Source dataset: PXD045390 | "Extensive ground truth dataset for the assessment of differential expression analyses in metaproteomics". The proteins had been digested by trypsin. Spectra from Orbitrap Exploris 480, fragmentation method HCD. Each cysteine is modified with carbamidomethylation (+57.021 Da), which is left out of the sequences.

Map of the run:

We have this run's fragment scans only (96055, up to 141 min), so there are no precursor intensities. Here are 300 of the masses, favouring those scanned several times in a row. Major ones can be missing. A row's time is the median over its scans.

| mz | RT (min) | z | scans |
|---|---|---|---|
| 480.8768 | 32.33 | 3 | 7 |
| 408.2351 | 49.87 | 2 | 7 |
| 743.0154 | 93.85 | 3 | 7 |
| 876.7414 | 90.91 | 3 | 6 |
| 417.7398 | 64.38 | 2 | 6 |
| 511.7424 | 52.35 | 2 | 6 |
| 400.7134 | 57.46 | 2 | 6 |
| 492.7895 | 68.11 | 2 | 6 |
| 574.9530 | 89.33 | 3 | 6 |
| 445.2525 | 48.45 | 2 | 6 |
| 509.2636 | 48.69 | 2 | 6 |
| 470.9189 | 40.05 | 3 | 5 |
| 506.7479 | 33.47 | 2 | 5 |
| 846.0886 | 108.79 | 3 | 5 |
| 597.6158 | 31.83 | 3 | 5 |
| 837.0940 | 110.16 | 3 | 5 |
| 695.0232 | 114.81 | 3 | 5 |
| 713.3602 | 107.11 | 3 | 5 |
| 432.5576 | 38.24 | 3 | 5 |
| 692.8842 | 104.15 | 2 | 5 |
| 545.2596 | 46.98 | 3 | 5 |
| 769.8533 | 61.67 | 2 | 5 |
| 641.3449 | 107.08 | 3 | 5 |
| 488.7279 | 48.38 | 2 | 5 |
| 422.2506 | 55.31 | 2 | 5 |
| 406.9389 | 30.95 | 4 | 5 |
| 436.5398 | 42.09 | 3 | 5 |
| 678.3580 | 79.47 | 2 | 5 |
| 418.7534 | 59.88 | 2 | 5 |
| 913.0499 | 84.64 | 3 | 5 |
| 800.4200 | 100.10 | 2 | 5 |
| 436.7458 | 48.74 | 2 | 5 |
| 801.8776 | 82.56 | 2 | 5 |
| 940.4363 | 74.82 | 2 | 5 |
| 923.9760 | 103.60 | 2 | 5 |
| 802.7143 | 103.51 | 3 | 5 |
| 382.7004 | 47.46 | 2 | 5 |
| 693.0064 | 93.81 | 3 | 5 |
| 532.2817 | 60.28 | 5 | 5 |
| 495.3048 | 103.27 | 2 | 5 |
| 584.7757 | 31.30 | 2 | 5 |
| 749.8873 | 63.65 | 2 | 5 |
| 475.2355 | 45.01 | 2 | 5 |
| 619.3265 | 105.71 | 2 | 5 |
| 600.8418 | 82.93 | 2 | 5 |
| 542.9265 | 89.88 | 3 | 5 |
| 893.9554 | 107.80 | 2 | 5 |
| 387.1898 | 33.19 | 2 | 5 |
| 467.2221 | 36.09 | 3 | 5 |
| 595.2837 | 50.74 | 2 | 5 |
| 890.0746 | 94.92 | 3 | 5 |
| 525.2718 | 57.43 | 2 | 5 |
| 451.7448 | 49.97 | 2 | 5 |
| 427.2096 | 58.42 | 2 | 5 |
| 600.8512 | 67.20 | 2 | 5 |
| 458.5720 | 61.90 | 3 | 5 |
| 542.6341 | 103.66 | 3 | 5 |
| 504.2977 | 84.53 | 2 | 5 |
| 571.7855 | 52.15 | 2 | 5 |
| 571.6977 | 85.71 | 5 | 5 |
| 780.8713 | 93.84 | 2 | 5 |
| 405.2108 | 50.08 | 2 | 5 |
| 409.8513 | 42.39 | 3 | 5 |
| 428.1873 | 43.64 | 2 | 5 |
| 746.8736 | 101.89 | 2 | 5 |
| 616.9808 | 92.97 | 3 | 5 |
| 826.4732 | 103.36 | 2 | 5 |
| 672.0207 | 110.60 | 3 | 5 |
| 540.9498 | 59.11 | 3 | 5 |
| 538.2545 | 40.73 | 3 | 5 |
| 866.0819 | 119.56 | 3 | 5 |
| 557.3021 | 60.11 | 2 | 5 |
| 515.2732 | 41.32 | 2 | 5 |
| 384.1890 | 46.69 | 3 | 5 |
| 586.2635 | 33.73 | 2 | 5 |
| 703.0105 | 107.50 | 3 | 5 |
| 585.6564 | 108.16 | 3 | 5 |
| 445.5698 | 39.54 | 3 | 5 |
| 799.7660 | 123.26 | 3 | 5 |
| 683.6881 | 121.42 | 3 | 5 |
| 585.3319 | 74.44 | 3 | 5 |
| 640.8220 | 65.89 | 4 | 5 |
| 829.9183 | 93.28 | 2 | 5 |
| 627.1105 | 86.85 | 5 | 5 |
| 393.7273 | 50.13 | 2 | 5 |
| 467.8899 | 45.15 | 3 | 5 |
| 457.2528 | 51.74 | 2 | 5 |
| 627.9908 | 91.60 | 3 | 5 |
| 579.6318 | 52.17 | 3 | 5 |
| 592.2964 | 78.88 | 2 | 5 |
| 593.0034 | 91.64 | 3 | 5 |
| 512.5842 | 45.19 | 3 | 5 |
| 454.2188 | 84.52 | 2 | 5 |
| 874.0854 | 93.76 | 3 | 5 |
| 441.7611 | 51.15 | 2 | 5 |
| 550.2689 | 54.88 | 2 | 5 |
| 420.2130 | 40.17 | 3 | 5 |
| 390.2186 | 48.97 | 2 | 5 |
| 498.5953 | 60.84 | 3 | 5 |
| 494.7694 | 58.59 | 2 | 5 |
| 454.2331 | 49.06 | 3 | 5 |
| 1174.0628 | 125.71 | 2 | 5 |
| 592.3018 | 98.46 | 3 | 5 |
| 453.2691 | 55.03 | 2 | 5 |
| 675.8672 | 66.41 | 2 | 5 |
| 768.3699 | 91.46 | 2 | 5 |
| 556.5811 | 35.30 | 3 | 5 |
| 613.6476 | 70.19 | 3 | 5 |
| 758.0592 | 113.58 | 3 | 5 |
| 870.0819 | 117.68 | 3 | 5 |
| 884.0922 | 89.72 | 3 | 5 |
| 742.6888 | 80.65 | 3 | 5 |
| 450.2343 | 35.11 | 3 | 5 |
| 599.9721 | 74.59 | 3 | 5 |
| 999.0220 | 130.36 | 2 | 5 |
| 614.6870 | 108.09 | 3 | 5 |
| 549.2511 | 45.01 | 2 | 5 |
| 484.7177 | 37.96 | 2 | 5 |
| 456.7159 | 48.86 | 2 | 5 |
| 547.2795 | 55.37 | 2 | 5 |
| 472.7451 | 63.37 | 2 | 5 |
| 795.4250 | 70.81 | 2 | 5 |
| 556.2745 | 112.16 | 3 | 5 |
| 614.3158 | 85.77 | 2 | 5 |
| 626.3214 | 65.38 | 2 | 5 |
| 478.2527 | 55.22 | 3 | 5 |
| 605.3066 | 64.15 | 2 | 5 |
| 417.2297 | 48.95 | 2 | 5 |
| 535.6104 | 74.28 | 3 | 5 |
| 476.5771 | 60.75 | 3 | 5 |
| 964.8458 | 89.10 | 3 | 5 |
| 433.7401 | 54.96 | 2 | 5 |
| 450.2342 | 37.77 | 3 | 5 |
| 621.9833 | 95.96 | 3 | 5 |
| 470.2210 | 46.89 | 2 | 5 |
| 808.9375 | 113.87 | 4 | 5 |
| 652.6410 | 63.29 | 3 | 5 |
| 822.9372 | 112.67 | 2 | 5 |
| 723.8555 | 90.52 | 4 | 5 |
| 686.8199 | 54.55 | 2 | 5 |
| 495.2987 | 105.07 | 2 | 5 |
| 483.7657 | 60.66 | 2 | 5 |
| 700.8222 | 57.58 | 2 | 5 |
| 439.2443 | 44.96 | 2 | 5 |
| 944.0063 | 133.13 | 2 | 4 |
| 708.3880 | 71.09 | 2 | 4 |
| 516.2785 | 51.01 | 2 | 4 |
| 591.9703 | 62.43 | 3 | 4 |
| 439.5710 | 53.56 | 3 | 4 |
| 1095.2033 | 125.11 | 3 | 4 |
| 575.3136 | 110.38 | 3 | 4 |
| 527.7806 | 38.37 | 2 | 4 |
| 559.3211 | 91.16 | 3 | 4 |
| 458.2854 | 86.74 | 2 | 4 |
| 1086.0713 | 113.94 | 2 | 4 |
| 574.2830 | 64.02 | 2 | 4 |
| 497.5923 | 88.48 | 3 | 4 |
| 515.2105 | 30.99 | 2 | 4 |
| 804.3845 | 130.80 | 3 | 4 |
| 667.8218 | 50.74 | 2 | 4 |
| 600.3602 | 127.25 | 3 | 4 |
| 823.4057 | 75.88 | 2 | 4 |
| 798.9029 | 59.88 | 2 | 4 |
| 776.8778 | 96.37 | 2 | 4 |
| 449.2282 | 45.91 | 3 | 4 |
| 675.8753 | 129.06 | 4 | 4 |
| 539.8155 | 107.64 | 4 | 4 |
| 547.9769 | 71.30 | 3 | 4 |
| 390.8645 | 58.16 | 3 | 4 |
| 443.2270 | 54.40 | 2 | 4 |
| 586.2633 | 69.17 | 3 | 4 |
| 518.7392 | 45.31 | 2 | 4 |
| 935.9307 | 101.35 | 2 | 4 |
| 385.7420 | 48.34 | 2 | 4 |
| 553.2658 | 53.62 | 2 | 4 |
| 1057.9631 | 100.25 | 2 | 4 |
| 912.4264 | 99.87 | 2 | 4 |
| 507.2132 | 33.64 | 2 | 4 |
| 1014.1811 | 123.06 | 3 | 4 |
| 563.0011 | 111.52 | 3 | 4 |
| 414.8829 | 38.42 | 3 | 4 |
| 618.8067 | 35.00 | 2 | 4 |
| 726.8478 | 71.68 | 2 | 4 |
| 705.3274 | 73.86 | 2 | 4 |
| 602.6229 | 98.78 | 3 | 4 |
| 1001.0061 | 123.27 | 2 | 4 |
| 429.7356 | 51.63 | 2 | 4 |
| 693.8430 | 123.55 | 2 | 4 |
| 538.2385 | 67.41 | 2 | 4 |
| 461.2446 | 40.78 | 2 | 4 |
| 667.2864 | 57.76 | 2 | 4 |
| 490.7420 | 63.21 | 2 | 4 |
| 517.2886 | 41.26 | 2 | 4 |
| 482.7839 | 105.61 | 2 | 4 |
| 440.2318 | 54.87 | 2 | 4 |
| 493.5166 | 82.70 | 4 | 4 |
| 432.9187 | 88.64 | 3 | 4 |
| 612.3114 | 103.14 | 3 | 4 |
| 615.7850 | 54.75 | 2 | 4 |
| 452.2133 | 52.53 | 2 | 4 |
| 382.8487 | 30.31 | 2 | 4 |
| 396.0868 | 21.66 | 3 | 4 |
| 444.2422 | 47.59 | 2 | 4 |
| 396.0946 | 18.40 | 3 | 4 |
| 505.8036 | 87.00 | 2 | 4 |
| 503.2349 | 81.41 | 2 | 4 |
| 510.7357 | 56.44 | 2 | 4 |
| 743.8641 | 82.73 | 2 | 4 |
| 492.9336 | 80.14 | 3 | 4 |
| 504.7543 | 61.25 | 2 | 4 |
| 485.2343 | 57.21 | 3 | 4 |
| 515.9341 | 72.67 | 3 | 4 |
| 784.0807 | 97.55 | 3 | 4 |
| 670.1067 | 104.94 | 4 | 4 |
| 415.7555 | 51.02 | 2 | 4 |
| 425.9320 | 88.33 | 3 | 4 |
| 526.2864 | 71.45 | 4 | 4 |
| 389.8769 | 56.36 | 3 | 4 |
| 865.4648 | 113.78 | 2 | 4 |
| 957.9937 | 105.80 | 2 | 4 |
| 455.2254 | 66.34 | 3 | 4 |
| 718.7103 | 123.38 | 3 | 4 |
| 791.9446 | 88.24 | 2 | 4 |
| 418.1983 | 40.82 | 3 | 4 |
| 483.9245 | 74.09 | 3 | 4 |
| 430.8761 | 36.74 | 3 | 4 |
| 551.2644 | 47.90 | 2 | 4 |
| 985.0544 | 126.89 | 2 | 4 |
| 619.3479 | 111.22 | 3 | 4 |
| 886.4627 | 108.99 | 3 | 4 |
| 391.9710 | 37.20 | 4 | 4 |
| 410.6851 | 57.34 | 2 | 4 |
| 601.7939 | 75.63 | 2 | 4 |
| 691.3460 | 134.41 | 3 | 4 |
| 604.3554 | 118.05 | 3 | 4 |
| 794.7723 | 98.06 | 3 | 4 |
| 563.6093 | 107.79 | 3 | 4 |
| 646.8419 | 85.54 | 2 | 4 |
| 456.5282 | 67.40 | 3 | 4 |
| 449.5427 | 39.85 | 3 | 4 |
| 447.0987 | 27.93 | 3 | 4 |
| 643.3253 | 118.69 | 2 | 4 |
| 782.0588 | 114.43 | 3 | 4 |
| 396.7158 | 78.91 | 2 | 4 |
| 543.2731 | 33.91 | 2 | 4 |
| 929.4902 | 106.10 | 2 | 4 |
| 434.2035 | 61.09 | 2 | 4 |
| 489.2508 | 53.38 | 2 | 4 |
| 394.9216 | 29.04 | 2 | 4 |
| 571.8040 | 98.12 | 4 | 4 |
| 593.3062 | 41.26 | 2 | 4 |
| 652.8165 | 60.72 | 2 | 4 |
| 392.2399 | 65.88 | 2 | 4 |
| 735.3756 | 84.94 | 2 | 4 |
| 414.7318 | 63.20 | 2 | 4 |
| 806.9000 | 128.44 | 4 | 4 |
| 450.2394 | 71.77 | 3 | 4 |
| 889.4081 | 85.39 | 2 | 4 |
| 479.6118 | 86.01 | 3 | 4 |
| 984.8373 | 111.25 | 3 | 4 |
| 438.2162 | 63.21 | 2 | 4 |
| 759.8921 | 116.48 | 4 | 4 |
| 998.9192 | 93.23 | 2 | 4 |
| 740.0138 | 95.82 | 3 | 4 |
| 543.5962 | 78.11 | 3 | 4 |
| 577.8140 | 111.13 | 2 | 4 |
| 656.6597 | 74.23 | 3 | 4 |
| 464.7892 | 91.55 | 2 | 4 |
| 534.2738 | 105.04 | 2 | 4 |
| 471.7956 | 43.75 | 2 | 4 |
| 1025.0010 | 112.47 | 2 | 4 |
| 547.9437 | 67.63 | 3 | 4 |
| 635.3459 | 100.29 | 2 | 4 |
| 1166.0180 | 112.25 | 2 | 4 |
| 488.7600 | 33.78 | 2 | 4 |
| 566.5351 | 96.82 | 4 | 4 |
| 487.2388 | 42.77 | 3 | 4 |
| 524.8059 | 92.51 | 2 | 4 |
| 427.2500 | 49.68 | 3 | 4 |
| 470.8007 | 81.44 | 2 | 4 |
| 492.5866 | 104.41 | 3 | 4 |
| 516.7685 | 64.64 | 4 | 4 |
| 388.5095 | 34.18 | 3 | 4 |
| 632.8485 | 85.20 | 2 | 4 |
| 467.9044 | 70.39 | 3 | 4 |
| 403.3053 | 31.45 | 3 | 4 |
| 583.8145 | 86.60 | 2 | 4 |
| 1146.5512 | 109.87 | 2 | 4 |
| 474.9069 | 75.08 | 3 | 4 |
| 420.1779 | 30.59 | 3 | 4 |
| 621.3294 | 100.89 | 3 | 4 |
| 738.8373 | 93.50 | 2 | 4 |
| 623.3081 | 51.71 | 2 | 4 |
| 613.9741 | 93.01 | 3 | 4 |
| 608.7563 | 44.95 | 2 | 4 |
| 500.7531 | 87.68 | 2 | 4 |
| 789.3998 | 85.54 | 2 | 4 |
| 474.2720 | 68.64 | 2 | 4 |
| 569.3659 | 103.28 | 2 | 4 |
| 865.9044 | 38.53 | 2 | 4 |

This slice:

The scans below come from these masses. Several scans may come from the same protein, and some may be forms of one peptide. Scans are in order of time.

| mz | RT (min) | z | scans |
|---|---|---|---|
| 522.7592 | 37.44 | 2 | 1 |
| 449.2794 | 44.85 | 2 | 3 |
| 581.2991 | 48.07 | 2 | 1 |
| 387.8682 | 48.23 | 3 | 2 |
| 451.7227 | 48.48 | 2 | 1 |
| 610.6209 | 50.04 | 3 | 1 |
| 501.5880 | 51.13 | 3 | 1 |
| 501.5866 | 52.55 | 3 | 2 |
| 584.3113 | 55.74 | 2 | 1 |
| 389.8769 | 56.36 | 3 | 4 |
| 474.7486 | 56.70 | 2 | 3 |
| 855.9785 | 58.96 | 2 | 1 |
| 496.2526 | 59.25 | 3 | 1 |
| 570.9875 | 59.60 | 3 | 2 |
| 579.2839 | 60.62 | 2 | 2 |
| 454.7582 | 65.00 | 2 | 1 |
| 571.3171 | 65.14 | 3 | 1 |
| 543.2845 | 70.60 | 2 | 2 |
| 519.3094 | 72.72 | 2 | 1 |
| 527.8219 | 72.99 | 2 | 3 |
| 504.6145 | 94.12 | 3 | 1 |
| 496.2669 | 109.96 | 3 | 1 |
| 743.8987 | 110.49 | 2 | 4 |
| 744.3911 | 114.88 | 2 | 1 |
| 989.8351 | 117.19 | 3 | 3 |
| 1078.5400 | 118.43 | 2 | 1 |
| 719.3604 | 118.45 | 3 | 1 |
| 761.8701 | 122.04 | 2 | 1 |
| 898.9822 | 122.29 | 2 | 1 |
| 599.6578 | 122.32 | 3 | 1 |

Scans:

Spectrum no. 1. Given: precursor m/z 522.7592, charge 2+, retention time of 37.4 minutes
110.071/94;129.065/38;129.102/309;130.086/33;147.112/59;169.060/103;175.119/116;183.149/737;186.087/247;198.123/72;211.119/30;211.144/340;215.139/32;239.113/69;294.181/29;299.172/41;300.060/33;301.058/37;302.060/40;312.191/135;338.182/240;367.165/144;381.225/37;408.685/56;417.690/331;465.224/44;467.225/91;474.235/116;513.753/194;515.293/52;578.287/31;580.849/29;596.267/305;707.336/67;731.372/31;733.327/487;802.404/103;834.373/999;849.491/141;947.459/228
Peptide call: PLTHEEYR (99%)
Protein: Glucose-6-phosphate 1-dehydrogenase (zwf1, Q1MLA6, Rhizobium johnstonii)
Peak assignments: {"y6": 834.373, "a2": 183.149, "y5": 733.327, "b2": 211.144, "y6^2+": 417.690, "y4": 596.267, "y2": 338.182, "y7": 947.459, "p-H2O^2+": 513.753, "y5^2+": 367.165, "b3": 312.191, "y1": 175.119, "y7^2+": 474.235, "Imm-H": 110.071, "y3": 467.225, "internal TH": 239.113, "b6": 707.336, "y6-H2O^2+": 408.685, "y7-H2O^2+": 465.224, "internal LT": 215.139, "b5": 578.287, "internal TH-CO": 211.119, "b3-H2O": 294.181}

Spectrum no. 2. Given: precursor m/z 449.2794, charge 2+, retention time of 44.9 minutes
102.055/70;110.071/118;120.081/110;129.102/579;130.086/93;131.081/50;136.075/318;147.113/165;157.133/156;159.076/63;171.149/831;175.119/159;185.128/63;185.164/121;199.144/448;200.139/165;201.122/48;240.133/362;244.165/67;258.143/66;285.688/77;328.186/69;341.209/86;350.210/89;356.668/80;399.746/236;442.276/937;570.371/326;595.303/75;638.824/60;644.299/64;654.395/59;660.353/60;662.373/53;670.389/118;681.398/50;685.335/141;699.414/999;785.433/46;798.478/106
Peptide call: VVEKPIGR (99%)
Protein: Glucose-6-phosphate 1-dehydrogenase (zwf1, Q1MLA6, Rhizobium johnstonii)
Peak assignments: {"y6": 699.414, "y4": 442.276, "a2": 171.149, "b2": 199.144, "internal EK-H2O": 240.133, "y5": 570.371, "y7^2+": 399.746, "y1": 175.119, "y7": 798.478, "y6^2+": 350.210, "y6-H2O^2+": 341.209, "y5^2+": 285.688, "Imm-E": 102.055, "b3": 328.186, "internal EK": 258.143, "y6-H2O": 681.398}

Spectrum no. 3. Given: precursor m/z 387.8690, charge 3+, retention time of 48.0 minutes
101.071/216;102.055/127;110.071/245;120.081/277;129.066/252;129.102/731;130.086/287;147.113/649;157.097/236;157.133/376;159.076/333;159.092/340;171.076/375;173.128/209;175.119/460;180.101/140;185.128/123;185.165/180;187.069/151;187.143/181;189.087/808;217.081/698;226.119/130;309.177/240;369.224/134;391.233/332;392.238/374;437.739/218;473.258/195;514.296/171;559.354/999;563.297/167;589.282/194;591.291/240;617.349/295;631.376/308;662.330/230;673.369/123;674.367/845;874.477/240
Peptide call: TDAGWDQLKK (90%)
Protein: Glucose-6-phosphate 1-dehydrogenase (zwf1, Q1MLA6, Rhizobium johnstonii)
Peak assignments: {"a2": 189.087, "y1-H2O": 129.102, "b2": 217.081, "y1": 147.113, "Imm-W": 159.092, "y5": 631.376, "y1-NH3": 130.086, "y7": 874.477, "y7^2+": 437.739, "Imm-Q": 101.071, "y8^2+": 473.258}

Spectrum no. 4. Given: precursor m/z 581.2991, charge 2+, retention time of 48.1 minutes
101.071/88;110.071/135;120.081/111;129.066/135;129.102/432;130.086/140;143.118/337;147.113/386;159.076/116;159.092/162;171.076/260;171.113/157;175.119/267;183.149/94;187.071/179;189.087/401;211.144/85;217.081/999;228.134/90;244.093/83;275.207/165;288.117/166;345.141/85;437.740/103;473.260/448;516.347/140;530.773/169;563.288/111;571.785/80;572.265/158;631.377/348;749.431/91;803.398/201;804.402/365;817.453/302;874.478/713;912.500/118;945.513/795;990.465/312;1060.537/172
Same neutral mass as scan 3, at another charge and at about the same time. The peaks in common include scan 3's b2, y1, y5, y7, y7^2+ and y8^2+.
Peptide call: TDAGWDQLKK (99%)
Protein: Glucose-6-phosphate 1-dehydrogenase (zwf1, Q1MLA6, Rhizobium johnstonii)
Peak assignments: {"b2": 217.081, "y8": 945.513, "y7": 874.478, "y8^2+": 473.260, "y1-H2O": 129.102, "a2": 189.087, "y1": 147.113, "y5": 631.377, "y6": 817.453, "internal DA": 187.071, "y9": 1060.537, "y9^2+": 530.773, "b3": 288.117, "y2": 275.207, "Imm-W": 159.092, "y4": 516.347, "y1-NH3": 130.086, "internal AG": 129.066, "internal DA-CO": 159.076, "y7^2+": 437.740, "Imm-Q": 101.071, "b4": 345.141, "internal DQ": 244.093}

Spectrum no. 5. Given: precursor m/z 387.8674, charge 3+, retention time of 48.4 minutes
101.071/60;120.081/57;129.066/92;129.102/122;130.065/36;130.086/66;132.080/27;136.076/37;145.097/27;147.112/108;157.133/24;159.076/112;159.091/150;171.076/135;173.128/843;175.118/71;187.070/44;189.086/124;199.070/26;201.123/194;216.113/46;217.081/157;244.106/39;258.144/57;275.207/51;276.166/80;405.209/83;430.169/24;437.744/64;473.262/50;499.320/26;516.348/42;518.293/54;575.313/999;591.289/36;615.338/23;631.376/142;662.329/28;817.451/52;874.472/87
Same neutral mass as scan 4, at another charge and at about the same time. The peaks in common include that scan's y1, y2, y4, y5, y6, y7, y7^2+ and y8^2+.
Peptide call: TDAGWDQLKK (99%)
Protein: Glucose-6-phosphate 1-dehydrogenase (zwf1, Q1MLA6, Rhizobium johnstonii)
Peak assignments: {"b2": 217.081, "Imm-W": 159.091, "y5": 631.376, "a2": 189.086, "y1-H2O": 129.102, "y1": 147.112, "y7": 874.472, "y1-NH3": 130.086, "y7^2+": 437.744, "Imm-Q": 101.071, "y6": 817.451, "y2": 275.207, "y8^2+": 473.262, "y4": 516.348, "y4-NH3": 499.320, "b2-H2O": 199.070, "internal WDQ": 430.169}

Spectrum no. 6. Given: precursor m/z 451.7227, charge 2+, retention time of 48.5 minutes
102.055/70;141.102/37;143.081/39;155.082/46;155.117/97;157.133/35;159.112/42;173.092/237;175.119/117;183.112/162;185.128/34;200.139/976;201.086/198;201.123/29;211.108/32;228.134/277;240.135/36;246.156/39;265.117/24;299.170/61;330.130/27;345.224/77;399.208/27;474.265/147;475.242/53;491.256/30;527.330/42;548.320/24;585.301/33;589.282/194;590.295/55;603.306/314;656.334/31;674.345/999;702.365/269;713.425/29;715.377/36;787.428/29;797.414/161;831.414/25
Peptide call: AEINNWR (90%)
Protein: Glucose-6-phosphate 1-dehydrogenase (zwf1, Q1MLA6, Rhizobium johnstonii)
Peak assignments: {"y5": 702.365, "a2": 173.092, "b2": 201.086, "y4": 589.282, "y1": 175.119, "Imm-E": 102.055, "y3": 475.242, "y6": 831.414}
Looks chimeric with: NLAEEVAR, charge 2, m/z 451.24; its peaks: b2 228.134, y2 246.156, b3 299.170, y3 345.224, y4 474.265, y5 603.306, y6 674.345, y7 787.428

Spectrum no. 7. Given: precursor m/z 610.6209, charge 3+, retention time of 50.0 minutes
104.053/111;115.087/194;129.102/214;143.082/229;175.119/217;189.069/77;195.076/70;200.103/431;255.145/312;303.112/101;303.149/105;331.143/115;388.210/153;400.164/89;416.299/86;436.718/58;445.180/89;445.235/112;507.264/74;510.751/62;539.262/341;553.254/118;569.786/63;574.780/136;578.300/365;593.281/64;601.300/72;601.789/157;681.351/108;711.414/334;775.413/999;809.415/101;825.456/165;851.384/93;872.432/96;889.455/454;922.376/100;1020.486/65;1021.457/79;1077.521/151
Peptide call: KGEYDEAEVQKFCAR (90%)
Protein: Glucose-6-phosphate 1-dehydrogenase (zwf1, Q1MLA6, Rhizobium johnstonii)
Peak assignments: {"y1": 175.119, "y4": 553.254, "y5": 681.351, "y6": 809.415, "b8": 922.376, "y14^2+": 851.384, "b9": 1021.457, "y8-NH3": 1020.486, "y8-NH3^2+": 510.751}

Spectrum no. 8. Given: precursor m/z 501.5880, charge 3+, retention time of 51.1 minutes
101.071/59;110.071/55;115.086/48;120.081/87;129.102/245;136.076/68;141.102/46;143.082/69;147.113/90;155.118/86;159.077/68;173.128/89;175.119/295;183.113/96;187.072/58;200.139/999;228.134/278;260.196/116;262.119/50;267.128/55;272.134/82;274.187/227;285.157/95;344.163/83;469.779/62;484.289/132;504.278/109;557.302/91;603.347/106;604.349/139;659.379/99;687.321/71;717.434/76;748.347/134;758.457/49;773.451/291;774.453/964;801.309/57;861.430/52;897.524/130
Peptide call: QSLMIKDPGPGGM[+15.9949]R (60%); else something else (40%)
Protein: Glucose-6-phosphate 1-dehydrogenase (zwf1, Q1MLA6, Rhizobium johnstonii), if the peptide is right
Peak assignments: {"y1": 175.119, "y7^2+": 344.163, "y7": 687.321, "a1": 101.071, "y5^2+": 267.128}

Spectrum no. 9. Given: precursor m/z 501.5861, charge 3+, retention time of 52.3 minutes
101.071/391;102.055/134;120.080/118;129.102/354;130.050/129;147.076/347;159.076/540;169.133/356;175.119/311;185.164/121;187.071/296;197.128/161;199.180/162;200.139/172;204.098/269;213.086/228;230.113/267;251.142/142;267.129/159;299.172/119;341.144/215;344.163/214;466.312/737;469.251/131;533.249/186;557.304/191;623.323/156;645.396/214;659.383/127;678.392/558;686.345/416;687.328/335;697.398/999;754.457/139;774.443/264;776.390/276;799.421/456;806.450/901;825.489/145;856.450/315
Peptide call: QSLMIKDPGPGGM[+15.9949]R (60%); else something else (40%)
Protein: Glucose-6-phosphate 1-dehydrogenase (zwf1, Q1MLA6, Rhizobium johnstonii), if the peptide is right
Peak assignments: {"a1": 101.071, "y7": 687.328, "y1": 175.119, "y7^2+": 344.163, "y5": 533.249, "y5^2+": 267.129, "y7-CH4SO": 623.323, "y5-CH4SO": 469.251}

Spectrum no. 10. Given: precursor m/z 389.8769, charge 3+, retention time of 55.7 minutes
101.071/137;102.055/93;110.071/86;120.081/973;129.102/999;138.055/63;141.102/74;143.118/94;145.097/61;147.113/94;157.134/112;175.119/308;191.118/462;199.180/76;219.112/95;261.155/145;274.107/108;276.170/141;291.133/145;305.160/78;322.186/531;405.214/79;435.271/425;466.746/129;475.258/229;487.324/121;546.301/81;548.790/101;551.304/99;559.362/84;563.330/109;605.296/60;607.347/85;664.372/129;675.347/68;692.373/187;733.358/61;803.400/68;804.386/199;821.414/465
Peptide call: AFKEEQIFR (99%)
Protein: Glucose-6-phosphate 1-dehydrogenase (zwf1, Q1MLA6, Rhizobium johnstonii)
Peak assignments: {"Imm-F": 120.081, "y2": 322.186, "y6": 821.414, "a2": 191.118, "y3": 435.271, "y1": 175.119, "y7^2+": 475.258, "y6-NH3": 804.386, "y5": 692.373, "internal FK": 276.170, "Imm-Q": 101.071, "y7-NH3^2+": 466.746, "y4": 563.330, "y8^2+": 548.790, "b2": 219.112, "Imm-E": 102.055, "y4-NH3": 546.301, "internal FKE": 405.214, "y2-NH3": 305.160, "y6-H2O": 803.400, "y5-NH3": 675.347, "b6": 733.358, "b5": 605.296}

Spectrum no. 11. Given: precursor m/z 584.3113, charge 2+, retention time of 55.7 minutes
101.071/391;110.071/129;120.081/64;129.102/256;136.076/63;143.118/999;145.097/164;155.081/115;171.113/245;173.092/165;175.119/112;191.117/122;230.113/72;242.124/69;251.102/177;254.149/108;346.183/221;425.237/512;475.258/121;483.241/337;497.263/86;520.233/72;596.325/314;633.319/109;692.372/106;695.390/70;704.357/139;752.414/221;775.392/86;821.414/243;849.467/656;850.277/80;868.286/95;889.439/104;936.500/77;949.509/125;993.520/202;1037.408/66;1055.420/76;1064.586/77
The same neutral mass as scan 10, at another charge and at about the same time. Shared peaks include that scan's y1, y5, y6 and y7^2+.
Peptide call: AFKEEQIFR (99%)
Protein: Glucose-6-phosphate 1-dehydrogenase (zwf1, Q1MLA6, Rhizobium johnstonii)
Peak assignments: {"Imm-Q": 101.071, "y6": 821.414, "y7": 949.509, "a2": 191.117, "y7^2+": 475.258, "y1": 175.119, "y5": 692.372, "b4-NH3^2+": 230.113, "Imm-F": 120.081}
Looks chimeric with: GLQGDEHCASITAGSPGVLHGNR, charge 4, m/z 584.03; its peaks: b2 171.113, y3 346.183, y4 483.241, y5 596.325, y6 695.390, y7 752.414, y8 849.467, y9 936.500, y10 993.520, b10 1055.420

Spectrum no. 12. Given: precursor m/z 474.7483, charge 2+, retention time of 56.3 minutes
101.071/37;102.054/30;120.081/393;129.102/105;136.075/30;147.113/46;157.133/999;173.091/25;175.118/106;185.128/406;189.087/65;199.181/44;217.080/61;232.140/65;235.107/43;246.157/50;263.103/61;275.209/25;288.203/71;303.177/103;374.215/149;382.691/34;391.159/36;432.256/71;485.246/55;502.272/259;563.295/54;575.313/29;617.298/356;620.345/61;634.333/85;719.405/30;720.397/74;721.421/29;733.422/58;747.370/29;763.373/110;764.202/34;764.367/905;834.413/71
Peptide call: AIFDQAAGR (99%)
Protein: Glucose-6-phosphate 1-dehydrogenase (zwf1, Q1MLA6, Rhizobium johnstonii)
Peak assignments: {"a2": 157.133, "y7": 764.367, "b2": 185.128, "Imm-F": 120.081, "y6": 617.298, "y5": 502.272, "y4": 374.215, "y1": 175.118, "y3": 303.177, "y2": 232.140, "internal FD": 263.103, "y5-NH3": 485.246, "internal FD-CO": 235.107, "Imm-Q": 101.071, "internal FDQ": 391.159, "y7^2+": 382.691}

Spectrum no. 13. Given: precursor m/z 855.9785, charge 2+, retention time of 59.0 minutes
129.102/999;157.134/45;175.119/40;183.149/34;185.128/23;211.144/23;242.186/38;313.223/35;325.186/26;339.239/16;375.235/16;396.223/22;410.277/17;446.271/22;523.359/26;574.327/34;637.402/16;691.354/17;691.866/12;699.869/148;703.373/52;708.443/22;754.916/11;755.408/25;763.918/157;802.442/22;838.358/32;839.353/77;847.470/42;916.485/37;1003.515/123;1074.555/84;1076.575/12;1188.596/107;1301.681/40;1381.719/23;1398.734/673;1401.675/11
Peptide call: ALKPLNASNVEQATVR (99%)
Protein: Glucose-6-phosphate 1-dehydrogenase (zwf1, Q1MLA6, Rhizobium johnstonii)
Peak assignments: {"y13": 1398.734, "y14^2+": 763.918, "y13^2+": 699.869, "y9": 1003.515, "y11": 1188.596, "y10": 1074.555, "y6": 703.373, "a2": 157.134, "p-NH3^2+": 847.470, "y1": 175.119, "y12": 1301.681, "internal LK": 242.186, "y8": 916.485, "b3": 313.223, "y5": 574.327, "internal PL-CO": 183.149, "b5": 523.359, "internal PLN": 325.186, "y14-NH3^2+": 755.408, "b2": 185.128, "internal PL": 211.144, "b7": 708.443, "internal PLNA": 396.223, "y4": 446.271, "y7": 802.442, "b4": 410.277, "y13-NH3^2+": 691.354, "internal LKP": 339.239, "y3": 375.235, "b6": 637.402, "y14-H2O^2+": 754.916}

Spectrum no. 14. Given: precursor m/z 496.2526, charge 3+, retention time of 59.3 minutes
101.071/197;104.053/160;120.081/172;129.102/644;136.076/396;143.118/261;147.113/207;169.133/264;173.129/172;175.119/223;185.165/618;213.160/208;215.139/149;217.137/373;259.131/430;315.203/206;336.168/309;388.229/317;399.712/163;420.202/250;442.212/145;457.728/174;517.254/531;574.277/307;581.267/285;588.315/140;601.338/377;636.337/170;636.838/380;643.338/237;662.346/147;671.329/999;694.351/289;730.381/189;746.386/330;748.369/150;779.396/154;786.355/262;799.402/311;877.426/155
Peptide call: QSLMIKDPGPGGMR (99%)
Protein: Glucose-6-phosphate 1-dehydrogenase (zwf1, Q1MLA6, Rhizobium johnstonii)
Peak assignments: {"y7": 671.329, "y5": 517.254, "y5^2+": 259.131, "b7-NH3": 799.402, "y7^2+": 336.168, "y6": 574.277, "y8": 786.355, "y4": 420.202, "y1": 175.119, "a1": 101.071, "y9^2+": 457.728, "y12^2+": 636.337, "b7-H2O^2+": 399.712, "Imm-M": 104.053, "b4-H2O": 442.212}
Looks chimeric with: SGKQELLENVVNR, charge 3, m/z 495.94; its peaks: y3 388.229, y5 601.338, b6 643.338, y6 730.381

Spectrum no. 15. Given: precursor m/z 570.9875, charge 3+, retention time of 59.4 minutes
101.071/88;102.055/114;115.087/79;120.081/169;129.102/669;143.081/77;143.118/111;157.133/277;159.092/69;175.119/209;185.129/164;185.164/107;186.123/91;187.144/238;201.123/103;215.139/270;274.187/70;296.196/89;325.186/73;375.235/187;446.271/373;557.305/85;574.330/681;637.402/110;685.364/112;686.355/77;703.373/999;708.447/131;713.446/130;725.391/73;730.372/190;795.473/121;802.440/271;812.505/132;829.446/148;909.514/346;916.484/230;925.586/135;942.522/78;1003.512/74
The same neutral mass as scan 13, at another charge and at about the same time. Shared peaks include scan 13's y1, y3, y4, y5, y6, y7, y8 and y9.
Peptide call: ALKPLNASNVEQATVR (99%)
Protein: Glucose-6-phosphate 1-dehydrogenase (zwf1, Q1MLA6, Rhizobium johnstonii)
Peak assignments: {"y6": 703.373, "y5": 574.330, "y4": 446.271, "b9": 909.514, "a2": 157.133, "y7": 802.440, "y8": 916.484, "y1": 175.119, "y3": 375.235, "b2": 185.129, "b8": 795.473, "Imm-E": 102.055, "y6-H2O": 685.364, "b6": 637.402, "internal TV": 201.123, "b3-NH3": 296.196, "Imm-Q": 101.071, "y5-NH3": 557.305, "y9": 1003.512, "internal PLN": 325.186, "y2": 274.187}

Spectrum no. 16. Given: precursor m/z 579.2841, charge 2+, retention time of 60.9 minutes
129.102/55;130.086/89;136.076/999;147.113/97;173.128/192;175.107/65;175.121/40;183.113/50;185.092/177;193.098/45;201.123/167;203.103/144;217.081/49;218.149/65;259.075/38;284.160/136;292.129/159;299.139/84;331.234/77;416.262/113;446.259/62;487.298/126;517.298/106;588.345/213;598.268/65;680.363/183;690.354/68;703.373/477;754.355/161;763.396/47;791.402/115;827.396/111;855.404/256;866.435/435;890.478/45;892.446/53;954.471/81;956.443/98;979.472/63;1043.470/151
Peptide call: AGYYDTAGALR (98%)
Protein: Glucose-6-phosphate 1-dehydrogenase (zwf1, Q1MLA6, Rhizobium johnstonii)
Peak assignments: {"Imm-Y": 136.076, "y7": 703.373, "y8": 866.435, "y6": 588.345, "b3": 292.129, "y5": 487.298, "y4": 416.262, "internal DT": 217.081, "y1": 175.121}
Looks chimeric with: LSEM[+15.9949]YADLAK, charge 2, m/z 578.78; its peaks: y1 147.113, b2 201.123, y2 218.149, y3 331.234, y4 446.259, y5 517.298, y6 680.363, y7 827.396, y8 956.443, y9 1043.470

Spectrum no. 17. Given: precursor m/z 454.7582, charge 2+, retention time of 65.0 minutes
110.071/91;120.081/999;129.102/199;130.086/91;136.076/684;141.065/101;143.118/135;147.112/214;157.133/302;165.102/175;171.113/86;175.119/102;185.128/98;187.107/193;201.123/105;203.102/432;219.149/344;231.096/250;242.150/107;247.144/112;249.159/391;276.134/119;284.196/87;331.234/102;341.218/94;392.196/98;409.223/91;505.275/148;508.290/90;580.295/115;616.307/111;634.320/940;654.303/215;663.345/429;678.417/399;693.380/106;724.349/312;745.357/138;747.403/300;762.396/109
Peptide call: TETFVALK (45%); else TETFVAIK (45%)
Mass alone cannot separate the I and L versions.
Protein: Glucose-6-phosphate 1-dehydrogenase (zwf1, Q1MLA6, Rhizobium johnstonii)
Peak assignments, assuming the first: {"Imm-F": 120.081, "a2": 203.102, "y6": 678.417, "b2": 231.096, "y1": 147.112, "y1-H2O": 129.102, "b7": 762.396, "y3": 331.234, "y1-NH3": 130.086, "internal VAL": 284.196}

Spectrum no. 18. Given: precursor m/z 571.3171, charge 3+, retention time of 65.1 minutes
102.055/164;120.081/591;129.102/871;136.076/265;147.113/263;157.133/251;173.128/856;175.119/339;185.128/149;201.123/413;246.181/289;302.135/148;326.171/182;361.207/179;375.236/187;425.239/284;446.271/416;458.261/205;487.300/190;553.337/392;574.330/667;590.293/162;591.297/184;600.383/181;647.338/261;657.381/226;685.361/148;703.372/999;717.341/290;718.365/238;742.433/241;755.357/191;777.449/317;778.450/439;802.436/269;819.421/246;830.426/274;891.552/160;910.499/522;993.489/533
Compared with scan 13, the neutral mass is about 0.99 Da heavier. The peaks in common include scan 13's b2, y1, y3, y4, y5, y6 and y7.
Peptide call: ALKPLN[+0.9840]ASNVEQATVR (50%); else ALKPLNASN[+0.9840]VEQATVR (35%); else something else (15%)
The doubt is over which residue is modified.
Protein: Glucose-6-phosphate 1-dehydrogenase (zwf1, Q1MLA6, Rhizobium johnstonii)
Peak assignments, assuming the first: {"y6": 703.372, "y5": 574.330, "b9": 910.499, "b8-H2O": 778.450, "y4": 446.271, "y1": 175.119, "y7": 802.436, "a2": 157.133, "y3": 375.236, "internal PLN[+0.9840]": 326.171, "Imm-E": 102.055, "b2": 185.128, "y6-H2O": 685.361}

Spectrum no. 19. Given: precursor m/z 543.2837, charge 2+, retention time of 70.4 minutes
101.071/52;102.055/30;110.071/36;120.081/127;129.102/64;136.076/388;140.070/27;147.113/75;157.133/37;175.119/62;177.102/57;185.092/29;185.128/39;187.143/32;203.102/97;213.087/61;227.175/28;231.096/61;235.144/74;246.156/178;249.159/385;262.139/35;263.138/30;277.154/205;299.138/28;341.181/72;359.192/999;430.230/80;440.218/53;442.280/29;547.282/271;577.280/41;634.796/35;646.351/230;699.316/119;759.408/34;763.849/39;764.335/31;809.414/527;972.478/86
Peptide call: LYYVSVDAR (99%)
Protein: Glucose-6-phosphate 1-dehydrogenase (zwf1, Q1MLA6, Rhizobium johnstonii)
Peak assignments: {"y7": 809.414, "Imm-Y": 136.076, "a2": 249.159, "y5": 547.282, "y6": 646.351, "b2": 277.154, "y2": 246.156, "y8": 972.478, "internal YV-CO": 235.144, "y1": 175.119, "b3": 440.218, "internal YV": 263.138}

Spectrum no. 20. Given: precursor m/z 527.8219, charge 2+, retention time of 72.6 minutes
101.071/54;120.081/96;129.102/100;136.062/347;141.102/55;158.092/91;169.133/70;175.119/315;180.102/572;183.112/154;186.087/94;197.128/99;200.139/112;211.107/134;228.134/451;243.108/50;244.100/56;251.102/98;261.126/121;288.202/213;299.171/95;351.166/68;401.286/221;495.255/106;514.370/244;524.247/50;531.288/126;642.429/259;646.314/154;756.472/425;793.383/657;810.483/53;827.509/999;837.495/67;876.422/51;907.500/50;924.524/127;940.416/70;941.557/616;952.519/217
Peptide call: INANQLIIR (99%)
Protein: Glucose-6-phosphate 1-dehydrogenase (zwf1, Q1MLA6, Rhizobium johnstonii)
Peak assignments: {"y7": 827.509, "y8": 941.557, "b2": 228.134, "y6": 756.472, "y1": 175.119, "y5": 642.429, "y4": 514.370, "y3": 401.286, "y2": 288.202, "b2-NH3": 211.107, "y8-NH3": 924.524, "a2": 200.139, "b3": 299.171, "internal NA": 186.087, "y1-NH3": 158.092, "Imm-Q": 101.071, "y7-NH3": 810.483, "b5-NH3": 524.247, "internal NQ": 243.108}
Looks chimeric with: LM[+15.9949]FDELNR, charge 2, m/z 527.25; its peaks: b2 261.126, y4 531.288, y5 646.314, y6 793.383, y7 940.416

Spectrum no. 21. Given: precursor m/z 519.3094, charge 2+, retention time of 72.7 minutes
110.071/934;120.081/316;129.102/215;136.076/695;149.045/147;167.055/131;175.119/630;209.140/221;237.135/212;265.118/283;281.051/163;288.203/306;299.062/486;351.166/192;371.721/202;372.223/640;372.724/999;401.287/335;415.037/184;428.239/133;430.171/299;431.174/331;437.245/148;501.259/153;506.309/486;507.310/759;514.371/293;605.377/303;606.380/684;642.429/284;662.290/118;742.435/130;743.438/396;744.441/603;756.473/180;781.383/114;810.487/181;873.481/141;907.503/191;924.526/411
Relative to scan 20, the neutral mass is about 17.03 Da lighter. The peaks in common include scan 20's y1, y2, y3, y4, y5 and y6. Moved by the same mass: scan 20's y8 to 924.526.
Peptide call: IN[-17.0265]ANQLIIR (60%); else something else (40%)
Protein: Glucose-6-phosphate 1-dehydrogenase (zwf1, Q1MLA6, Rhizobium johnstonii), if the peptide is right
Peak assignments: {"y1": 175.119, "y8": 924.526, "y3": 401.287, "y2": 288.203, "y4": 514.371, "y5": 642.429, "b3-NH3": 265.118, "y8-NH3": 907.503, "y7-NH3": 810.487, "y6": 756.473}

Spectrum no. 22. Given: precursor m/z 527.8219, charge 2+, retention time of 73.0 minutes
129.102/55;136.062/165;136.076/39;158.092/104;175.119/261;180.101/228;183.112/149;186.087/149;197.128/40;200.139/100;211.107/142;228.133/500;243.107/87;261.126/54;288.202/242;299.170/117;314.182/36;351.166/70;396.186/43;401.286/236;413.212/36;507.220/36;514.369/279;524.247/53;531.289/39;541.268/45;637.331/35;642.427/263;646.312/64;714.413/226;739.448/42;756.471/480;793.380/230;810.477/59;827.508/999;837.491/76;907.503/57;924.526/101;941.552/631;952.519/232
The same precursor as scan 20 and at about the same time. Recurring here: that scan's y1, y2, y3, y4, y5, y6, y7 and y8.
Peptide call: INANQLIIR (99%)
Protein: Glucose-6-phosphate 1-dehydrogenase (zwf1, Q1MLA6, Rhizobium johnstonii)
Peak assignments: {"y7": 827.508, "y8": 941.552, "b2": 228.133, "y6": 756.471, "y4": 514.369, "y5": 642.427, "y1": 175.119, "y2": 288.202, "y3": 401.286, "internal NA": 186.087, "b2-NH3": 211.107, "b3": 299.170, "y1-NH3": 158.092, "y8-NH3": 924.526, "a2": 200.139, "internal NQ": 243.107, "y7-NH3": 810.477, "b5-NH3": 524.247, "b5": 541.268, "b4-NH3": 396.186, "y6-NH3": 739.448, "b4": 413.212, "b6-NH3": 637.331}

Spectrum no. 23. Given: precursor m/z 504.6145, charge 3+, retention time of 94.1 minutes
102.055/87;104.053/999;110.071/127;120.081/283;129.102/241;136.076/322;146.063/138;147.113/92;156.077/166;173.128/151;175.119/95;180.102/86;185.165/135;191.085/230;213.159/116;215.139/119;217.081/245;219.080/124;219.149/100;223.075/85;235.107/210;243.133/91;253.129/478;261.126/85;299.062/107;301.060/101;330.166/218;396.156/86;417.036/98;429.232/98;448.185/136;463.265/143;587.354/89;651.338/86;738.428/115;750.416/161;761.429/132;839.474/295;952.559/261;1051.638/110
Peptide call: MSEIVITFKPIPH (99%)
Protein: Glucose-6-phosphate 1-dehydrogenase (zwf1, Q1MLA6, Rhizobium johnstonii)
Peak assignments: {"Imm-M": 104.053, "y2": 253.129, "y7": 839.474, "Imm-F": 120.081, "y8": 952.559, "internal SE": 217.081, "a2": 191.085, "internal SEI": 330.166, "y1": 156.077, "y4": 463.265, "internal IV-CO": 185.165, "Imm-H": 110.071, "b2": 219.080, "internal IT": 215.139, "internal IV": 213.159, "y6": 738.428, "internal SEIV": 429.232, "internal EI": 243.133, "Imm-E": 102.055}

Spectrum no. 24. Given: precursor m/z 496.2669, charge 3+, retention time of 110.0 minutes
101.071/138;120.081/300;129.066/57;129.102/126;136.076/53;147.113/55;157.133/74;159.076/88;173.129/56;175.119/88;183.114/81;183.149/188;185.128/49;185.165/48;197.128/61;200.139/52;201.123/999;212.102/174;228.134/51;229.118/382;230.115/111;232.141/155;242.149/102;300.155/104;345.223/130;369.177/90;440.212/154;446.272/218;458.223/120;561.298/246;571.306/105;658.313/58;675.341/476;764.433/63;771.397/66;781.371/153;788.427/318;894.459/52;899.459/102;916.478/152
Peptide call: DLASALQLNDTIGR (99%)
Protein: Glucose-6-phosphate 1-dehydrogenase (zwf1, Q1MLA6, Rhizobium johnstonii)
Peak assignments: {"a2": 201.123, "y6": 675.341, "b2": 229.118, "y7": 788.427, "y5": 561.298, "y4": 446.272, "internal ASA-H2O": 212.102, "y2": 232.141, "b5-H2O": 440.212, "y8": 916.478, "Imm-Q": 101.071, "y3": 345.223, "b5": 458.223, "internal ASA": 230.115, "b6": 571.306, "b3": 300.155, "y8-NH3": 899.459, "internal LQ": 242.149, "b4-H2O": 369.177, "y1": 175.119, "internal AS": 159.076, "internal LA-CO": 157.133, "y7-NH3": 771.397, "y6-NH3": 658.313, "internal LN-CO": 200.139, "internal LN": 228.134, "internal LA": 185.128}

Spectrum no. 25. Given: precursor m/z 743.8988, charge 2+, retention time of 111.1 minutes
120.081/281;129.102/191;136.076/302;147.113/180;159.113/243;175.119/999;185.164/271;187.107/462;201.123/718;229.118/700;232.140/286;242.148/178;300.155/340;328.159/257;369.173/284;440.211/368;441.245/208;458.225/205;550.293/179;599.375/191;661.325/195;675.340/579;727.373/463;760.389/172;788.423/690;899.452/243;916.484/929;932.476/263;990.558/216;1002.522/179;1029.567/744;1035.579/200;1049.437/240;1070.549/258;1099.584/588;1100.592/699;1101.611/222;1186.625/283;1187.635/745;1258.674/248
The same neutral mass as scan 24, at another charge. The peaks in common include that scan's b2, b3, b5, y1, y2, y6, y7 and y8.
Peptide call: DLASALQLNDTIGR (99%)
Protein: Glucose-6-phosphate 1-dehydrogenase (zwf1, Q1MLA6, Rhizobium johnstonii)
Peak assignments: {"y1": 175.119, "y8": 916.484, "y11": 1187.635, "y9": 1029.567, "a2": 201.123, "b2": 229.118, "y7": 788.423, "y6": 675.340, "b5-H2O": 440.211, "b3": 300.155, "y2": 232.140, "b4-H2O": 369.173, "y12": 1258.674, "y8-NH3": 899.452, "b5": 458.225, "internal LQ": 242.148}

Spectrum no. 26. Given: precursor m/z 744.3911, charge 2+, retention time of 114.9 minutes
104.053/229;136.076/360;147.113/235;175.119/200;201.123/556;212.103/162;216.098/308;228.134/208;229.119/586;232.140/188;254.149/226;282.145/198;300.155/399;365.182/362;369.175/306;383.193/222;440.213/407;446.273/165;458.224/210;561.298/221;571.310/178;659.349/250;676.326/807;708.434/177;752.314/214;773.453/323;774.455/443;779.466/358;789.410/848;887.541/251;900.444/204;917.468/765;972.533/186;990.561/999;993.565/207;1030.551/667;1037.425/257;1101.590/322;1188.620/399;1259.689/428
Against scan 25, the neutral mass is about 0.98 Da heavier. The peaks in common include scan 25's b2, b3, b5, y1 and y2. Moved by the same mass: that scan's y6 to 676.326, y7 to 789.410, y8 to 917.468, y9 to 1030.551, y11 to 1188.620.
Peptide call: DLASALQLN[+0.9840]DTIGR (99%)
Protein: Glucose-6-phosphate 1-dehydrogenase (zwf1, Q1MLA6, Rhizobium johnstonii)
Peak assignments: {"y7": 789.410, "y6": 676.326, "y8": 917.468, "y9": 1030.551, "b2": 229.119, "a2": 201.123, "b5-H2O": 440.213, "b3": 300.155, "y11": 1188.620, "y10": 1101.590, "b4-H2O": 369.175, "y5": 561.298, "b5": 458.224, "y8-NH3": 900.444, "y1": 175.119, "b3-H2O": 282.145, "y2": 232.140, "b6": 571.310, "y4": 446.273}

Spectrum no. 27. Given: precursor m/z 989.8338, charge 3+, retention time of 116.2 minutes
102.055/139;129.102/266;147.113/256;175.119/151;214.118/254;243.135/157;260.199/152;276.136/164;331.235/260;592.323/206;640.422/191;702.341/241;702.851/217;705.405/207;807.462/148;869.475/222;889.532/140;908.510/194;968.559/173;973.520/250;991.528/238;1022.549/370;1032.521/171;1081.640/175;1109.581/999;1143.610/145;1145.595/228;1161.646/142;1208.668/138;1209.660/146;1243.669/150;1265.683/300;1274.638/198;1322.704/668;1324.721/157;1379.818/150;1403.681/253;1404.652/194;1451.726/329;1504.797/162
Peptide call: AGASGSGPVKGYLEELEGGVSNTETFVAIK (99%)
Protein: Glucose-6-phosphate 1-dehydrogenase (zwf1, Q1MLA6, Rhizobium johnstonii)
Peak assignments: {"y10": 1109.581, "y13": 1322.704, "y9": 1022.549, "y14": 1451.726, "y12": 1265.683, "y1-H2O": 129.102, "y3": 331.235, "y1": 147.113, "internal GGV": 214.118, "b15": 1403.681, "b15^2+": 702.341, "b13": 1145.595, "b14": 1274.638, "y8": 908.510, "b12": 1032.521, "internal LE": 243.135, "y2": 260.199, "y7": 807.462, "Imm-E": 102.055, "y11": 1208.668}

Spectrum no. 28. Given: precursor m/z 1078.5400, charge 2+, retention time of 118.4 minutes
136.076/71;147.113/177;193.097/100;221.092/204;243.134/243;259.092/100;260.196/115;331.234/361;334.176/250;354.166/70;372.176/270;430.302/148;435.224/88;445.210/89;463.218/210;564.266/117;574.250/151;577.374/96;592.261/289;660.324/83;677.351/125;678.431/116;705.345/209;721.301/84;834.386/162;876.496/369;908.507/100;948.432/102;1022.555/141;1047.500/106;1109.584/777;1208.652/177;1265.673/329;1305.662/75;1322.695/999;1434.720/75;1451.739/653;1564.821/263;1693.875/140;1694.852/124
Compared with scan 27, this peptide measures about 811.41 Da lighter. Shared peaks include scan 27's y3, y8, y9, y10, y11, y12, y13 and y14. Shifted by that mass: that scan's b13 to 334.176 (b3 here), b14 to 463.218 (b4 here), b15 to 592.261 (b5 here).
Peptide call: GYLEELEGGVSNTETFVAIK (99%)
Protein: Glucose-6-phosphate 1-dehydrogenase (zwf1, Q1MLA6, Rhizobium johnstonii)
Peak assignments: {"y13": 1322.695, "y10": 1109.584, "y14": 1451.739, "y3": 331.234, "y12": 1265.673, "b5": 592.261, "internal LEE": 372.176, "y15": 1564.821, "b3": 334.176, "internal LE": 243.134, "b4": 463.218, "b6": 705.345, "b2": 221.092, "y1": 147.113, "y11": 1208.652, "b7": 834.386, "b5-H2O": 574.250, "y4": 430.302, "y9": 1022.555, "y16": 1693.875, "a6": 677.351, "a5": 564.266, "y2": 260.196, "b10": 1047.500, "b9": 948.432, "a2": 193.097, "y8": 908.507, "internal EE": 259.092, "y5": 577.374, "b4-H2O": 445.210, "a4": 435.224, "y14-NH3": 1434.720, "y13-NH3": 1305.662, "Imm-Y": 136.076, "internal LEE-H2O": 354.166}

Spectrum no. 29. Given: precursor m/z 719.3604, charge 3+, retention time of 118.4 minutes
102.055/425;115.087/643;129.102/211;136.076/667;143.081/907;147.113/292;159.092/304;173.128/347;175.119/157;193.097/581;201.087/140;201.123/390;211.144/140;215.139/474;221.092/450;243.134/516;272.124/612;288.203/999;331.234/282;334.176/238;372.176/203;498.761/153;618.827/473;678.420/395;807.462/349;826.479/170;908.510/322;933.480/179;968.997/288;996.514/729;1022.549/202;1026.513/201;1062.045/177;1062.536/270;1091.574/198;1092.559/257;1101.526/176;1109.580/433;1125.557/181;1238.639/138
Same neutral mass as scan 28, in a different charge state and at about the same time. Shared peaks include scan 28's b2, b3, y1, y3, y8, y9 and y10.
Peptide call: GYLEELEGGVSNTETFVAIK (90%)
Protein: Glucose-6-phosphate 1-dehydrogenase (zwf1, Q1MLA6, Rhizobium johnstonii)
Peak assignments: {"Imm-Y": 136.076, "a2": 193.097, "b2": 221.092, "y10": 1109.580, "Imm-E": 102.055, "y6": 678.420, "y7": 807.462, "y8": 908.510, "y1": 147.113, "y3": 331.234, "y10-NH3": 1092.559, "b3": 334.176, "y1-H2O": 129.102, "internal LEE": 372.176, "y9": 1022.549, "y10-H2O": 1091.574}

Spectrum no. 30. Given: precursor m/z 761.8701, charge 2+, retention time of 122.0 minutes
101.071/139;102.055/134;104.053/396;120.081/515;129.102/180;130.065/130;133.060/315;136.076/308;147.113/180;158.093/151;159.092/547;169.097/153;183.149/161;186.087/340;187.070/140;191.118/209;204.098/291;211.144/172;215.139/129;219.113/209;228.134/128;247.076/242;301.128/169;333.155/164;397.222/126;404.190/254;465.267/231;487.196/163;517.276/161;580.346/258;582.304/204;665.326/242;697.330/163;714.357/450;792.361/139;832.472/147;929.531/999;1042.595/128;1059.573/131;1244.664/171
Peptide call: FANALYEPLWNAN (99%)
Protein: Glucose-6-phosphate 1-dehydrogenase (zwf1, Q1MLA6, Rhizobium johnstonii)
Peak assignments: {"Imm-W": 159.092, "Imm-F": 120.081, "y6": 714.357, "y2-H2O": 186.087, "y1": 133.060, "Imm-Y": 136.076, "y2": 204.098, "b4": 404.190, "b2": 219.113, "a2": 191.118, "internal PLWNA": 582.304, "internal PL": 211.144, "internal WN": 301.128, "b3": 333.155, "y4-NH3": 487.196, "y6-NH3": 697.330, "b5": 517.276, "internal PL-CO": 183.149, "y2-NH3": 187.070, "b7-NH3": 792.361, "Imm-E": 102.055, "internal PLW": 397.222}

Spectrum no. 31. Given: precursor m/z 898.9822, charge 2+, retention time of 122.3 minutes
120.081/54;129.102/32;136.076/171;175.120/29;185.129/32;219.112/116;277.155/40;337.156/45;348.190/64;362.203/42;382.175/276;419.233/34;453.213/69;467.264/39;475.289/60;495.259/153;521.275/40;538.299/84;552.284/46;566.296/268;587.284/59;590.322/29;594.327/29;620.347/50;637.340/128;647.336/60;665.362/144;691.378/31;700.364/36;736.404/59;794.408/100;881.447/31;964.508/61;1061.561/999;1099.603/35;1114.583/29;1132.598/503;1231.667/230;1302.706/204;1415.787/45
Peptide call: AFYLAVAPGIFGDISQK (99%)
Protein: Glucose-6-phosphate 1-dehydrogenase (zwf1, Q1MLA6, Rhizobium johnstonii)
Peak assignments: {"y10": 1061.561, "y11": 1132.598, "b3": 382.175, "b5": 566.296, "y12": 1231.667, "y13": 1302.706, "Imm-Y": 136.076, "b4": 495.259, "b6": 665.362, "b2": 219.112, "y7": 794.408, "a5": 538.299, "internal YLA": 348.190, "y9": 964.508, "y6": 647.336, "y4": 475.289, "internal PGIFGD": 587.284, "b7": 736.404, "Imm-F": 120.081, "y14": 1415.787, "y3": 362.203, "internal YL": 277.155, "a4": 467.264, "internal LA": 185.129, "y1-H2O": 129.102, "y11-H2O": 1114.583}

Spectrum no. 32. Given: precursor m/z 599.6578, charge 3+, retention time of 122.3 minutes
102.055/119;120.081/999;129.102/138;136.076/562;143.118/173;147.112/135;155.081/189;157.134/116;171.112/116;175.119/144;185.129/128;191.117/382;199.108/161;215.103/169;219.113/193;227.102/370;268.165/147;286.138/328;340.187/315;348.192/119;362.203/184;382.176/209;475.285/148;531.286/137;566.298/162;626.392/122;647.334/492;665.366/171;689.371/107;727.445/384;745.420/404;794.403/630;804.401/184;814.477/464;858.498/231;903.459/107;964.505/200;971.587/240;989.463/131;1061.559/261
Same neutral mass as scan 31, at another charge and at about the same time. Shared peaks include scan 31's b5, b6, y3, y4, y6, y7, y9 and y10.
Peptide call: AFYLAVAPGIFGDISQK (99%)
Protein: Glucose-6-phosphate 1-dehydrogenase (zwf1, Q1MLA6, Rhizobium johnstonii)
Peak assignments: {"Imm-F": 120.081, "y7": 794.403, "Imm-Y": 136.076, "y6": 647.334, "a2": 191.117, "internal GDI": 286.138, "y10": 1061.559, "b3": 382.176, "y9": 964.505, "b2": 219.113, "internal PG": 155.081, "y3": 362.203, "internal AV-CO": 143.118, "b6": 665.366, "b5": 566.298, "y4": 475.285, "internal VAP": 268.165, "y1-H2O": 129.102, "y10^2+": 531.286, "y1": 147.112, "internal LA": 185.129, "internal YLA": 348.192, "internal AV": 171.112, "internal LA-CO": 157.134}

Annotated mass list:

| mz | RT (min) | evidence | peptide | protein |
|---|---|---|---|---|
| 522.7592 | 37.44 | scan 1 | PLTHEEYR | zwf1 |
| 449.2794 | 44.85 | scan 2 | VVEKPIGR | zwf1 |
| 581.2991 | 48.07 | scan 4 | TDAGWDQLKK | zwf1 |
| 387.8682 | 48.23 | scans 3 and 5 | TDAGWDQLKK | zwf1 |
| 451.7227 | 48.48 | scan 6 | AEINNWR | zwf1 |
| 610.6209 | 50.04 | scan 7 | KGEYDEAEVQKFCAR | zwf1 |
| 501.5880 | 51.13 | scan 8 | QSLMIKDPGPGGM[+15.9949]R (uncertain) | zwf1, if the peptide is right |
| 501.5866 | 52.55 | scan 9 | QSLMIKDPGPGGM[+15.9949]R (uncertain) | zwf1, if the peptide is right |
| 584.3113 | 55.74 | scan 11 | AFKEEQIFR | zwf1 |
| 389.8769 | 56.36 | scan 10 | AFKEEQIFR | zwf1 |
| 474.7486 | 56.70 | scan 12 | AIFDQAAGR | zwf1 |
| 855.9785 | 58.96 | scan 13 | ALKPLNASNVEQATVR | zwf1 |
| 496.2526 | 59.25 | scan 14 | QSLMIKDPGPGGMR | zwf1 |
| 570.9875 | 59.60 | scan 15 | ALKPLNASNVEQATVR | zwf1 |
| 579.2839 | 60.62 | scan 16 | AGYYDTAGALR | zwf1 |
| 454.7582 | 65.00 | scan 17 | TETFVALK (I or L uncertain) | zwf1 |
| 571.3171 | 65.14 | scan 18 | ALKPLN[+0.9840]ASNVEQATVR (site uncertain) | zwf1 |
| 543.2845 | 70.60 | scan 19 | LYYVSVDAR | zwf1 |
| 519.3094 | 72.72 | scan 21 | IN[-17.0265]ANQLIIR (uncertain) | zwf1, if the peptide is right |
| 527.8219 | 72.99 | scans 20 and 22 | INANQLIIR | zwf1 |
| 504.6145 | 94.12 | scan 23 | MSEIVITFKPIPH | zwf1 |
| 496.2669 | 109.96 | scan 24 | DLASALQLNDTIGR | zwf1 |
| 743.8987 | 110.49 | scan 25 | DLASALQLNDTIGR | zwf1 |
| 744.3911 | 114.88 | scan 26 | DLASALQLN[+0.9840]DTIGR | zwf1 |
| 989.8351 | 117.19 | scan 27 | AGASGSGPVKGYLEELEGGVSNTETFVAIK | zwf1 |
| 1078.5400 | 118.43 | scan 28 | GYLEELEGGVSNTETFVAIK | zwf1 |
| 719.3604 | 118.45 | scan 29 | GYLEELEGGVSNTETFVAIK | zwf1 |
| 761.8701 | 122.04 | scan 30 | FANALYEPLWNAN | zwf1 |
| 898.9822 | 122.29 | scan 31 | AFYLAVAPGIFGDISQK | zwf1 |
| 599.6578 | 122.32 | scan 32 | AFYLAVAPGIFGDISQK | zwf1 |

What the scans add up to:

- Scans 1, 2, 3, 4, 5, 6, 7, 10, 11, 12, 13, 14, 15, 16, 17, 18, 19, 20, 22, 23, 24, 25, 26, 27, 28, 29, 30, 31 and 32: 19 peptides of Glucose-6-phosphate 1-dehydrogenase (zwf1, Q1MLA6, Rhizobium johnstonii). These scans cover residues 53-60, 73-106, 117-133, 147-177, 195-207, 226-236, 273-288, 293-329, 347-377 and 386-399 of its 491 residues. Scans 8, 9 and 21 may belong here too.